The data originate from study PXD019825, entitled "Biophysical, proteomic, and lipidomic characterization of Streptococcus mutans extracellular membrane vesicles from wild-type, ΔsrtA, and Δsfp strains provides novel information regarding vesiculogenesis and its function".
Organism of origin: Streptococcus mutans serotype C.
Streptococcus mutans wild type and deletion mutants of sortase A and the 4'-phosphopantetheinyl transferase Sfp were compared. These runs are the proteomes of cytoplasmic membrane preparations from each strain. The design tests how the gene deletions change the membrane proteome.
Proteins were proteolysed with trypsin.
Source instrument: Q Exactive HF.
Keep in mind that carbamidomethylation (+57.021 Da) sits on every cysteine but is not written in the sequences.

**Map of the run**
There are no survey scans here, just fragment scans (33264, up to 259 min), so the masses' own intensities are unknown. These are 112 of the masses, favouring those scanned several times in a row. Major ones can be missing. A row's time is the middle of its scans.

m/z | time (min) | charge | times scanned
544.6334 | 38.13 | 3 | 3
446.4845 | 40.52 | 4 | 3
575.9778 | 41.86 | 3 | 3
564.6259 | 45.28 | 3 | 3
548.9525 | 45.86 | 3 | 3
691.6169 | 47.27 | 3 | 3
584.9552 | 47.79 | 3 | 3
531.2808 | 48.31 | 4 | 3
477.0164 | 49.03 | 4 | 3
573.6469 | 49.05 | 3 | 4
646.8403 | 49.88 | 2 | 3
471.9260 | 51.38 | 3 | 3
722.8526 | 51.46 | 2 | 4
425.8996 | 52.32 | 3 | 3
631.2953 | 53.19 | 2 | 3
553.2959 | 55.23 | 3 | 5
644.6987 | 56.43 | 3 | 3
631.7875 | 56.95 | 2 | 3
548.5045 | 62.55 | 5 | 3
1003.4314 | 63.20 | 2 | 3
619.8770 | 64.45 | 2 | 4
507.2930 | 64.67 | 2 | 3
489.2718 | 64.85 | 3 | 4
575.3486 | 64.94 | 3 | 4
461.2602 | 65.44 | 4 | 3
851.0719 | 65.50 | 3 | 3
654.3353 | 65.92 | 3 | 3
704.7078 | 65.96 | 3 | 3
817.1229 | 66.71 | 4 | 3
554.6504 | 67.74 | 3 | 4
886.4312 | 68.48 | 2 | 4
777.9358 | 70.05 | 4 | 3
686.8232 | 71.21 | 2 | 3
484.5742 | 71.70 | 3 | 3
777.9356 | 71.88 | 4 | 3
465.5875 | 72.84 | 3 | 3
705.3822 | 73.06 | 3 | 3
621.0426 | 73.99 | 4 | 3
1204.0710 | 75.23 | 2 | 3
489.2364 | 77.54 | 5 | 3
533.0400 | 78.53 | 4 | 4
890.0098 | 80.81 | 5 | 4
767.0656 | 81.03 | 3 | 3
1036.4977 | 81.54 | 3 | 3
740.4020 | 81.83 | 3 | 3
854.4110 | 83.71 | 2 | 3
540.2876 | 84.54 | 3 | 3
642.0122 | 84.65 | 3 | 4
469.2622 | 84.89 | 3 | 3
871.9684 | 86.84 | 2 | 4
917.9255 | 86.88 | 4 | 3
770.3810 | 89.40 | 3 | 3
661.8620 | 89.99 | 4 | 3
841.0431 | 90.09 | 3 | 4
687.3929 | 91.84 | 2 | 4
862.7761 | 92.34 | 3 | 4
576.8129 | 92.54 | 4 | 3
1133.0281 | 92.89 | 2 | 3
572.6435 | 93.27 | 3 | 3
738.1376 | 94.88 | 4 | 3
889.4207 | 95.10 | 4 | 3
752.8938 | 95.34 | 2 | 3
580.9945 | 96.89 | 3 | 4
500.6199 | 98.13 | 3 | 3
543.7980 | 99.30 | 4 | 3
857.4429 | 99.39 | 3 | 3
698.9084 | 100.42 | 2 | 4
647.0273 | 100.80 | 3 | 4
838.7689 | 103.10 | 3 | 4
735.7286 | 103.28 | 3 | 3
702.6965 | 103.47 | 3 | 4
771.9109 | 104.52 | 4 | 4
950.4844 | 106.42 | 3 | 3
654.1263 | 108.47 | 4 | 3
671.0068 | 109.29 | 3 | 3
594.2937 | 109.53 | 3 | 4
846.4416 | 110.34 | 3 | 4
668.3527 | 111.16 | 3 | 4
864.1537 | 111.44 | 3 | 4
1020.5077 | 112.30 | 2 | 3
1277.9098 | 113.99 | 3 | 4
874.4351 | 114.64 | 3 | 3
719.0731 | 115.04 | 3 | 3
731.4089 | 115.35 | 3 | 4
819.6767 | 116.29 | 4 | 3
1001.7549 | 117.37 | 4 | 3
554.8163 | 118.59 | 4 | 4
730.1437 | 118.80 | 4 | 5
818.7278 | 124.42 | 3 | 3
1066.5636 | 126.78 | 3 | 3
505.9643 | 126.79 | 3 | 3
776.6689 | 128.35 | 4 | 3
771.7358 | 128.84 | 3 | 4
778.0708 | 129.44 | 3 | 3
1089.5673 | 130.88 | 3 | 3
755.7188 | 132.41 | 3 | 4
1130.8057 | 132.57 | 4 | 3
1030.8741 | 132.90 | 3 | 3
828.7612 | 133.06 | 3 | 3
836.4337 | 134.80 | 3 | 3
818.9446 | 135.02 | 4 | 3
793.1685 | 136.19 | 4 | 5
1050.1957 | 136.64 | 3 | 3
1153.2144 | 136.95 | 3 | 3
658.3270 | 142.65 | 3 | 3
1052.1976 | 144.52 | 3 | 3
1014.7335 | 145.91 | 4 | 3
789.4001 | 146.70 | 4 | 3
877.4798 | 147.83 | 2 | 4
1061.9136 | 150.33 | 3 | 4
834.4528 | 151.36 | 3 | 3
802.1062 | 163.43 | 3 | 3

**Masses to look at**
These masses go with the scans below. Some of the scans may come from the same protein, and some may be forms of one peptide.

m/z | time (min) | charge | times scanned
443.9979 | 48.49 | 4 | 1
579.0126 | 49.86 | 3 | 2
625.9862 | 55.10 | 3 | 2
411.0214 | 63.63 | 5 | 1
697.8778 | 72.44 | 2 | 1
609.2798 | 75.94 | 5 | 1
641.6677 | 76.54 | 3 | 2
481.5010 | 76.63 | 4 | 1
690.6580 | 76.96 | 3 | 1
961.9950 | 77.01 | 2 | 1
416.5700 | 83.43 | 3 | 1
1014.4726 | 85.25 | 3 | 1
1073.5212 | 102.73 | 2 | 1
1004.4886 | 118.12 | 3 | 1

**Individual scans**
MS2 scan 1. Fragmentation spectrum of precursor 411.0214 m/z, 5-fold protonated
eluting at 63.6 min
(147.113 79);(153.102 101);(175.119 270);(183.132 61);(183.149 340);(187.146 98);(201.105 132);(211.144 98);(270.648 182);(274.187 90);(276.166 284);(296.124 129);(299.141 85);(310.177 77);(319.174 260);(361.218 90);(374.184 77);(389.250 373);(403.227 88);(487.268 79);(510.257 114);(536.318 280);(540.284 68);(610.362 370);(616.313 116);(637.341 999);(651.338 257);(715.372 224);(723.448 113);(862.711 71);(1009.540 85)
Proposed sequence: KNMIEVPMVGTTIPHEVR
Reliability: confident, 99%
Peak identities: 175.12: y1 | 183.15: int IP-28 | 211.14: int IP | 270.65: y4^2+ | 274.19: y2 | 319.17: y5^2+ | 374.18: b3 | 403.23: y3 | 487.27: b4 | 540.28: y4 | 616.31: b5 | 637.34: y5 | 651.34: b12^2+ | 715.37: b6 | 1009.54: y9

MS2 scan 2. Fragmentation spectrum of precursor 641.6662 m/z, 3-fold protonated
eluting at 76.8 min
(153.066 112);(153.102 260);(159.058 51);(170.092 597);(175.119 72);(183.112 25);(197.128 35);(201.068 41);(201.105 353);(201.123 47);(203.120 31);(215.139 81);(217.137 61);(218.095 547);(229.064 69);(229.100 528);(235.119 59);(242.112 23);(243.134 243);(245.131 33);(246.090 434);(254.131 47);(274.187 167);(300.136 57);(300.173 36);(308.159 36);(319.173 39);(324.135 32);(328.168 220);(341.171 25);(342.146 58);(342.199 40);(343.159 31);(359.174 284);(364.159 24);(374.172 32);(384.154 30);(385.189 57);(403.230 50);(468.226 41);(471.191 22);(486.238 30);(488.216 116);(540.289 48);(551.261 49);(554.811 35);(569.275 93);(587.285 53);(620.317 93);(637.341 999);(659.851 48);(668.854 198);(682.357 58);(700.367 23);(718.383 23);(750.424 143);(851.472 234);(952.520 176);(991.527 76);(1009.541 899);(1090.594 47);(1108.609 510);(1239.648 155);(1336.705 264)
Relative to scan 1, the neutral mass is about 128.09 Da lighter. Recurring here: scan 1's y1, y2, y3, y4, y5, y5^2+ and y9. Shifted by that mass: scan 1's b3 to 246.09 (b2 here), b4 to 359.17 (b3 here), b5 to 488.22 (b4 here), b6 to 587.29 (b5 here).
Proposed sequence: NMIEVPMVGTTIPHEVR
Reliability: confident, 99%
Peak identities: 175.12: y1 | 197.13: int VP | 201.11: int PM-28 | 215.14: int TI | 217.14: int MI-28 | 218.10: a2 | 229.06: b2-17 | 229.10: int PM | 235.12: int PH | 243.13: int IE | 245.13: int MI | 246.09: b2 | 274.19: y2 | 319.17: y5^2+ | 328.17: int VPM | 342.15: b3-17 | 342.20: int IEV | 359.17: b3 | 364.16: int PHE | 374.17: int MIE | 385.19: int PMVG | 403.23: y3 | 471.19: b4-17 | 486.24: int PMVGT | 488.22: b4 | 540.29: y4 | 554.81: y10^2+ | 569.28: b5-18 | 587.29: b5 | 620.32: y5-17 | 637.34: y5 | 659.85: y12-18^2+ | 668.85: y12^2+ | 718.38: y13^2+ | 750.42: y6 | 851.47: y7 | 952.52: y8 | 991.53: y9-18 | 1009.54: y9 | 1090.59: y10-18 | 1108.61: y10 | 1239.65: y11 | 1336.71: y12

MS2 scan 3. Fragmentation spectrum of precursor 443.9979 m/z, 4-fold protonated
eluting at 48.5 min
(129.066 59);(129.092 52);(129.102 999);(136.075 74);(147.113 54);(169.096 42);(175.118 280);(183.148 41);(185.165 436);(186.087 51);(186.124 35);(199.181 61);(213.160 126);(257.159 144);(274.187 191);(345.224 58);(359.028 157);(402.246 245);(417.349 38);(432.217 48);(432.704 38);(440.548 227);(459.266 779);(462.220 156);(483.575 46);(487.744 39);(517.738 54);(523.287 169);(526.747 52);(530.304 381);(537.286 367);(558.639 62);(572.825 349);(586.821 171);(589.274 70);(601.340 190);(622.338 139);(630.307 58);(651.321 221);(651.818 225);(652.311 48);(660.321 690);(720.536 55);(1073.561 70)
Proposed sequence: VLLKPAVEGAGVAAGGAVR with a calcium ion in place of two protons (+37.947 Da); the site is not settled
Reliability: fairly confident, 90%
Peak identities: 129.07: int GA | 169.10: int PA | 175.12: y1 | 185.17: a2 | 186.09: int GAG | 213.16: b2 | 257.16: y2-17 | 274.19: y2 | 345.22: y3 | 402.25: y4 | 459.27: y5 | 517.74: y12-18^2+ | 526.75: y12^2+ | 530.30: y6 | 537.29: b11^2+ | 558.64: y18^3+ | 586.82: b12^2+ | 601.34: y7 | 622.34: b13^2+ | 651.32: y15-18^2+ | 651.82: y15-18^2+ isotope | 660.32: y15^2+ | 1073.56: b11

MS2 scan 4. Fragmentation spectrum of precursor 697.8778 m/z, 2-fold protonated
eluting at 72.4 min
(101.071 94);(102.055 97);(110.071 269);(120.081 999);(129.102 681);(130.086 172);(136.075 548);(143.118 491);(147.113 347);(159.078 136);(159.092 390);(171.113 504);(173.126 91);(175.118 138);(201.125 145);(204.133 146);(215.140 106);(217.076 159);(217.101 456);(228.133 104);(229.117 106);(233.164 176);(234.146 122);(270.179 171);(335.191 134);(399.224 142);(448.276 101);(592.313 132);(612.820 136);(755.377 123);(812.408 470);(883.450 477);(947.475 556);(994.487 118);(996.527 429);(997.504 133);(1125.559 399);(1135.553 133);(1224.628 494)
Proposed sequence: AVVELAGVADITSK with a sodium ion in place of a proton (+21.982 Da); the site is not settled
Reliability: fairly confident, 90%
Peak identities: 102.06: imm(E) | 129.10: y1-18 | 130.09: y1-17 | 143.12: a2 | 147.11: y1 | 171.11: b2 | 215.14: int IT | 228.13: int AGV | 229.12: int VE | 234.15: y2 | 270.18: b3 | 335.19: y3 | 399.22: b4 | 448.28: y4 | 612.82: y12^2+ | 755.38: y7 | 812.41: y8 | 883.45: y9 | 947.48: b10 | 996.53: y10 | 1125.56: y11 | 1224.63: y12

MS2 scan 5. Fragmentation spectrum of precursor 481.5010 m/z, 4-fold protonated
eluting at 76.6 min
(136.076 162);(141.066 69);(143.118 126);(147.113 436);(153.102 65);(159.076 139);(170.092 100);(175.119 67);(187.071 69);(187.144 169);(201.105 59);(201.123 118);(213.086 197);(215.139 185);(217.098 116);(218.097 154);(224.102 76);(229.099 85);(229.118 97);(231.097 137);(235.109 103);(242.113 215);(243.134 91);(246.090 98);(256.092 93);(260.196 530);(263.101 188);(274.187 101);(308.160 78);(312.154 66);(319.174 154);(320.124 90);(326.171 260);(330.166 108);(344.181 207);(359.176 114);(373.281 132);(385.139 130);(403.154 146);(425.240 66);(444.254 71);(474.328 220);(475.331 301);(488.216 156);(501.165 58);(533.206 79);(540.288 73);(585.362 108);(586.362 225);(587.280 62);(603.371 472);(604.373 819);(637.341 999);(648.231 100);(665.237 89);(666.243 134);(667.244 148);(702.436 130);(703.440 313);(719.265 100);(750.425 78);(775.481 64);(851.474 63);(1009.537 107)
Same neutral mass as scan 2, in a different charge state and at about the same time. The peaks in common include scan 2's y1, y2, y4, y5, y5^2+, y6, y7 and y9.
Proposed sequence: NMIEVPMVGTTIPHEVR
Reliability: confident, 99%
Peak identities: 175.12: y1 | 218.10: a2 | 246.09: b2 | 274.19: y2 | 308.16: int EVP-18 | 319.17: y5^2+ | 326.17: int EVP | 359.18: b3 | 488.22: b4 | 540.29: y4 | 587.28: b5 | 637.34: y5 | 750.43: y6 | 851.47: y7 | 1009.54: y9
Likely interfering peptide: FDGTEDAVETIIK [z=3] - 147.11: y1 | 260.20: y2 | 263.10: b2 | 320.12: b3 | 373.28: y3 | 474.33: y4 | 603.37: y5 | 665.24: b6 | 702.44: y6

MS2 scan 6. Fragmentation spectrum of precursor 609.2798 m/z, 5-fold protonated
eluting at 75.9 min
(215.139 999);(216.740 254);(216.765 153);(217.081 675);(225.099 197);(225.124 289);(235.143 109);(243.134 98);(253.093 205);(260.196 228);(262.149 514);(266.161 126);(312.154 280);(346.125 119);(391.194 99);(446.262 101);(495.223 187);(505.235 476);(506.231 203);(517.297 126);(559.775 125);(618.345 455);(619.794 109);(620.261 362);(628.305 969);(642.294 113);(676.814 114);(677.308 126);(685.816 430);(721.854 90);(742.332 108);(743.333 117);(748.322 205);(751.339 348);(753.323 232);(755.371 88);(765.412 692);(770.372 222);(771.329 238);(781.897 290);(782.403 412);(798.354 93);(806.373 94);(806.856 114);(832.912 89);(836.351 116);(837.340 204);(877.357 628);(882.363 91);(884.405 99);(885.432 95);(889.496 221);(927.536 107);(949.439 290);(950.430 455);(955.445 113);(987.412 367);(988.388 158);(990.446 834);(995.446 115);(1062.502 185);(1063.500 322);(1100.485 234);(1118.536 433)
Proposed sequence: ELSEEFIHDELAQMN[Deamidated]HKIEQDNESR
Reliability: confident, 98%
Peak identities: 215.14: a2 | 217.08: int SE | 225.10: int HD-28 | 225.12: b2-18 | 243.13: b2 | 253.09: int HD | 262.15: y2 | 266.16: int HK | 312.15: b3-18 | 346.13: int SEE | 391.19: y3 | 495.22: int IHDE | 505.24: y4 | 559.78: y9^2+ | 619.79: y10-17^2+ | 620.26: y5 | 628.31: y10^2+ | 676.81: y11-18^2+ | 677.31: y11-17^2+ | 685.82: y11^2+ | 742.33: y12-18^2+ | 748.32: y6 | 751.34: y12^2+ | 806.86: y13-17^2+ | 877.36: y7 | 990.45: y8 | 1100.49: b9 | 1118.54: y9

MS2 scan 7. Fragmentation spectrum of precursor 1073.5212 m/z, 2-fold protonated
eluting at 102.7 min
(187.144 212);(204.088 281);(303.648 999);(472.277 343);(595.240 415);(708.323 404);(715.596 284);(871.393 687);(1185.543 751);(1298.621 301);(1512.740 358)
Proposed sequence: VDQQYTLLSQVYIMDDSK
Reliability: fairly confident, 90%
Peak identities: 595.24: y5 | 708.32: y6 | 871.39: y7 | 1185.54: y10 | 1298.62: y11 | 1512.74: y13

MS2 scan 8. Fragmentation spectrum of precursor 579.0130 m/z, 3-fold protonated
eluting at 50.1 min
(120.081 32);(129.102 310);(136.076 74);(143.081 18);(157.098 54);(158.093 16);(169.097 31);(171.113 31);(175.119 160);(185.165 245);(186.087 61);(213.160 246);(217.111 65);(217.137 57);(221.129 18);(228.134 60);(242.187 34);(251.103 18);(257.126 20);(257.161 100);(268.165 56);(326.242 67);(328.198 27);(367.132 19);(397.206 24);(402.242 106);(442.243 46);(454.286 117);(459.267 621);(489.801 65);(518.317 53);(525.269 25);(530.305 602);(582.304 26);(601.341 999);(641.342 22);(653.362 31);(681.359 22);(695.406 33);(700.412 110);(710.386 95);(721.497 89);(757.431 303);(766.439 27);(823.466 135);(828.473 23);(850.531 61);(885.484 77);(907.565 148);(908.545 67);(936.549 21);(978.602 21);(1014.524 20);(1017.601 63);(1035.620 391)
Relative to scan 3, this peptide measures about 37.95 Da lighter. Recurring here: scan 3's b2, y1, y4, y5, y6 and y7. Shifted by that mass, divided by the ion's charge: that scan's b11 to 1035.62, b11^2+ to 518.32, y15^2+ to 641.34.
Proposed sequence: VLLKPAVEGAGVAAGGAVR
Reliability: confident, 99%
Peak identities: 129.10: int GV-28 | 143.08: int AA | 157.10: int GV | 158.09: y1-17 | 169.10: int PA | 171.11: int AV | 175.12: y1 | 185.17: a2 | 186.09: int GAG | 213.16: b2 | 228.13: int AGV | 242.19: int LK | 257.13: int AAGG | 257.16: y2-17 | 268.17: int PAV | 326.24: b3 | 328.20: y3-17 | 397.21: int PAVE | 402.24: y4 | 442.24: y5-17 | 454.29: b9^2+ | 459.27: y5 | 489.80: b10^2+ | 518.32: b11^2+ | 525.27: int PAVEGA | 530.31: y6 | 601.34: y7 | 641.34: y15^2+ | 700.41: y8 | 721.50: b7 | 757.43: y9 | 828.47: y10 | 850.53: b8 | 885.48: y11 | 907.57: b9 | 978.60: b10 | 1014.52: y12 | 1017.60: b11-18 | 1035.62: b11

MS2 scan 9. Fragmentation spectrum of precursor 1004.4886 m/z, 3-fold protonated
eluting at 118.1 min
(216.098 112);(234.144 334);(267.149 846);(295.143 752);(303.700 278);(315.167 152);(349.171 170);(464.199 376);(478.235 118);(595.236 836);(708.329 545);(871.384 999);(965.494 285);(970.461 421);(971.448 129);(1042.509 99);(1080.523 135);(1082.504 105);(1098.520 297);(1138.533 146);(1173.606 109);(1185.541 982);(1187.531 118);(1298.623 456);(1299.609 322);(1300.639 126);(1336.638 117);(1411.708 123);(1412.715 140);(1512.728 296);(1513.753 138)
Against scan 7, the neutral mass is about 865.42 Da heavier. Recurring here: that scan's y5, y6, y7, y10 and y11.
Proposed sequence: FFLDNTKVDQQYTLLSQVYIMDDSK
Reliability: fairly confident, 90%
Peak identities: 216.10: int NT | 234.14: y2 | 267.15: a2 | 295.14: b2 | 315.17: int SQV | 349.17: y3 | 464.20: y4 | 595.24: y5 | 708.33: y6 | 871.38: y7 | 965.49: b8 | 970.46: y8 | 1080.52: b9 | 1098.52: y9 | 1185.54: y10 | 1298.62: y11 | 1336.64: b11 | 1411.71: y12 | 1412.72: y12 isotope

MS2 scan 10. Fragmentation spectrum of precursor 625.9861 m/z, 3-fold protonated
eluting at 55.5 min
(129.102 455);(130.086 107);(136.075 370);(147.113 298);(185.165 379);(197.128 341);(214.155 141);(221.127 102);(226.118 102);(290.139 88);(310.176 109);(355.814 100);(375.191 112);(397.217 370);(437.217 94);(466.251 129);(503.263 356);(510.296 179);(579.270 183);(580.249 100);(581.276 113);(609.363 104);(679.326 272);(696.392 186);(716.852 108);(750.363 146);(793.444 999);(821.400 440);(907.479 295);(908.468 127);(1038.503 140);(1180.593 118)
Proposed sequence: QLAM[Oxidation]HVAAMNPSVLSYK
Reliability: confident, 99%
Peak identities: 129.10: y1-18 | 130.09: y1-17 | 136.08: imm(Y) | 147.11: y1 | 214.16: a2 | 290.14: b5-18^2+ | 310.18: y2 | 375.19: b7-18^2+ | 510.30: y4 | 579.27: b5-18 | 580.25: b5-17 | 609.36: y5 | 679.33: b6-17 | 696.39: y6 | 750.36: b7-17 | 793.44: y7 | 821.40: b8-17 | 907.48: y8 | 1180.59: y11

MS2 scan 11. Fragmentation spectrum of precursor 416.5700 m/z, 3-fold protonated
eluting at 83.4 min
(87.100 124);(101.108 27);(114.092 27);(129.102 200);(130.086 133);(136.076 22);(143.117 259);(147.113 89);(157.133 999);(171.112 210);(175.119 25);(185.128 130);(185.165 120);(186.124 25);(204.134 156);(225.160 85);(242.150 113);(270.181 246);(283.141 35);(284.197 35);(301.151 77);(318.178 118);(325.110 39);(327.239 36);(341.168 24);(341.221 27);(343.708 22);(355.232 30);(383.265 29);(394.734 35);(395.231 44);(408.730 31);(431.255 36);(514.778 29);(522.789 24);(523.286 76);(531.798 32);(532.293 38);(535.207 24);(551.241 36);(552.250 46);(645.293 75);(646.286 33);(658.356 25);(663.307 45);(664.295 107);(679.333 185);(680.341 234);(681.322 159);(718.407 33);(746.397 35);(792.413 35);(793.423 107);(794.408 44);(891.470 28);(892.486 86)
Proposed sequence: LAGFIQIKDDK
Reliability: doubtful, 35%
Peak identities: 101.11: imm(K) | 129.10: y1-18 | 130.09: y1-17 | 147.11: y1 | 157.13: a2 | 185.13: b2 | 242.15: b3 | 355.23: int IQI | 523.29: y9-18^2+ | 532.29: y9^2+ | 746.40: y6

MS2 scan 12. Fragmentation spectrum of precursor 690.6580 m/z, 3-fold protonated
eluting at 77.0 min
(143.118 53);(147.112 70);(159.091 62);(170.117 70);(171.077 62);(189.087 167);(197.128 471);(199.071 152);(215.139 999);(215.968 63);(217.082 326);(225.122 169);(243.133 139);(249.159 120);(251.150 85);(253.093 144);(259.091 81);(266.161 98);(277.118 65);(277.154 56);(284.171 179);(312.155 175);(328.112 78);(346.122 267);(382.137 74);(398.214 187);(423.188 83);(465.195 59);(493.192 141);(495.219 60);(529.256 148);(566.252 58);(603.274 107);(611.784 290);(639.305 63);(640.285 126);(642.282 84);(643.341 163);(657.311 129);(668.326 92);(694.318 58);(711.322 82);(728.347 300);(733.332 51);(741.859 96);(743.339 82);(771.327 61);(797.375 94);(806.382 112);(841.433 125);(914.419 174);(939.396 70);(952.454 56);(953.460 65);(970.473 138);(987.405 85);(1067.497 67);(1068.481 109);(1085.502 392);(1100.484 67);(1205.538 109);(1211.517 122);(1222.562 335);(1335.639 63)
Proposed sequence: ELSEEFIHDELAQMNHK
Reliability: confident, 99%
Peak identities: 147.11: y1 | 189.09: int SE-28 | 199.07: int SE-18 | 215.14: a2 | 217.08: int SE | 225.12: b2-18 | 243.13: b2 | 251.15: int IH | 253.09: int HD | 259.09: int EE | 266.16: y2-18 | 277.12: int EF | 284.17: y2 | 312.16: b3-18 | 328.11: int SEE-18 | 346.12: int SEE | 382.14: int HDE | 398.21: y3 | 493.19: int SEEF | 495.22: int IHDE | 529.26: y4 | 603.27: y10-17^2+ | 611.78: y10^2+ | 640.29: y5-17 | 657.31: y5 | 668.33: y11^2+ | 711.32: y6-17 | 728.35: y6 | 741.86: y12^2+ | 797.38: y13-18^2+ | 806.38: y13^2+ | 841.43: y7 | 914.42: y15^2+ | 970.47: y8 | 1067.50: y9-18 | 1068.48: y9-17 | 1085.50: y9 | 1100.48: b9 | 1205.54: y10-17 | 1211.52: b10-18 | 1222.56: y10 | 1335.64: y11

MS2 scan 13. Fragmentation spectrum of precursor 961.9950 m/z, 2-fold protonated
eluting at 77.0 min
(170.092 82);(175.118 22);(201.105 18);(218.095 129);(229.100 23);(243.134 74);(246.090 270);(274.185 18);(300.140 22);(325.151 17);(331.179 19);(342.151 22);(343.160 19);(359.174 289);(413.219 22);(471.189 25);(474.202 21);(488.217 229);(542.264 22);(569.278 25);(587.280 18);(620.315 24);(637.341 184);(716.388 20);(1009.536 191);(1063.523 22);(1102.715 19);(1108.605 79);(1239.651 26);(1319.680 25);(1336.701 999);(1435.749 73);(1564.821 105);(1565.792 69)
Same neutral mass as scan 5, in a different charge state and at about the same time. The peaks in common include scan 5's b2, b3, b4, b5, y1, y2, y5 and y9.
Proposed sequence: NMIEVPMVGTTIPHEVR
Reliability: confident, 99%
Peak identities: 175.12: y1 | 201.11: int PM-28 | 218.10: a2 | 229.10: int PM | 243.13: int IE | 246.09: b2 | 274.19: y2 | 331.18: a3 | 342.15: b3-17 | 359.17: b3 | 471.19: b4-17 | 488.22: b4 | 569.28: b5-18 | 587.28: b5 | 620.32: y5-17 | 637.34: y5 | 1009.54: y9 | 1108.61: y10 | 1239.65: y11 | 1319.68: y12-17 | 1336.70: y12 | 1435.75: y13 | 1564.82: y14

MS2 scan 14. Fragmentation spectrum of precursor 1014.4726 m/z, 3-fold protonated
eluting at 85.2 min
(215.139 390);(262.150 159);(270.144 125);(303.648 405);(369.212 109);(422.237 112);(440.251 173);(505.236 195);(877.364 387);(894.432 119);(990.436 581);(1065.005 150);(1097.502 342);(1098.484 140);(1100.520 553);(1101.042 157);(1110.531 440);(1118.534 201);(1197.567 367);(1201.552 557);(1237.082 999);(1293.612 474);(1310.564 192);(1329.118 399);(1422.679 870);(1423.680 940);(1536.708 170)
Against scan 6, this peptide measures about 0.97 Da lighter. The peaks in common include scan 6's y2, y4, y7, y8 and y9.
Proposed sequence: ELSEEFIHDELAQMNHKIEQDNESR
Reliability: fairly confident, 90%
Peak identities: 215.14: a2 | 262.15: y2 | 505.24: y4 | 877.36: y7 | 990.44: y8 | 1097.50: y18^2+ | 1100.52: y9-18 | 1118.53: y9

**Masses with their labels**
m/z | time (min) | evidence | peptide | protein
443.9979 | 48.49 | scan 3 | VLLKPAVEGAGVAAGGAVR and a calcium ion in place of two protons (+37.947 Da), position not fixed by the fragments | rpsE
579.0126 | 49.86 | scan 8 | VLLKPAVEGAGVAAGGAVR | rpsE
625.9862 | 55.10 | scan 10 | QLAM[Oxidation]HVAAMNPSVLSYK | tsf
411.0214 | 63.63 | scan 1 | KNMIEVPMVGTTIPHEVR | rpsE
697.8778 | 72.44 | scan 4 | AVVELAGVADITSK with a sodium ion in place of a proton (+21.982 Da) (unlocalised) | rpsE
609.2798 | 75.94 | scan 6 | ELSEEFIHDELAQMN[Deamidated]HKIEQDNESR | tsf
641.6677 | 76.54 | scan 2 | NMIEVPMVGTTIPHEVR | rpsE
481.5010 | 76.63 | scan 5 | NMIEVPMVGTTIPHEVR | rpsE
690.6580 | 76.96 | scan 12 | ELSEEFIHDELAQMNHK | tsf
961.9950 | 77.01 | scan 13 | NMIEVPMVGTTIPHEVR | rpsE
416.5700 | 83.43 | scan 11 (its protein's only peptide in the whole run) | LAGFIQIKDDK (only a guess) | Alpha/beta fold hydrolase (A0A4Y5R117), if the peptide is right (rests on one peptide)
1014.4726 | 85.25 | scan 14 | ELSEEFIHDELAQMNHKIEQDNESR | tsf
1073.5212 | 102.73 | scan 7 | VDQQYTLLSQVYIMDDSK | tsf
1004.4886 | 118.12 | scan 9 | FFLDNTKVDQQYTLLSQVYIMDDSK | tsf

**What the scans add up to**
- Scans 1, 2, 3, 4, 5, 8 and 13: 4 peptides of Small ribosomal subunit protein uS5 (rpsE, P59125). These scans cover residues 68-85 and 93-125 of its 164 residues.
- Scans 6, 7, 9, 10, 12 and 14: 5 peptides of Elongation factor Ts (tsf, Q8DS12). These scans cover residues 181-222 and 278-302 of its 348 residues.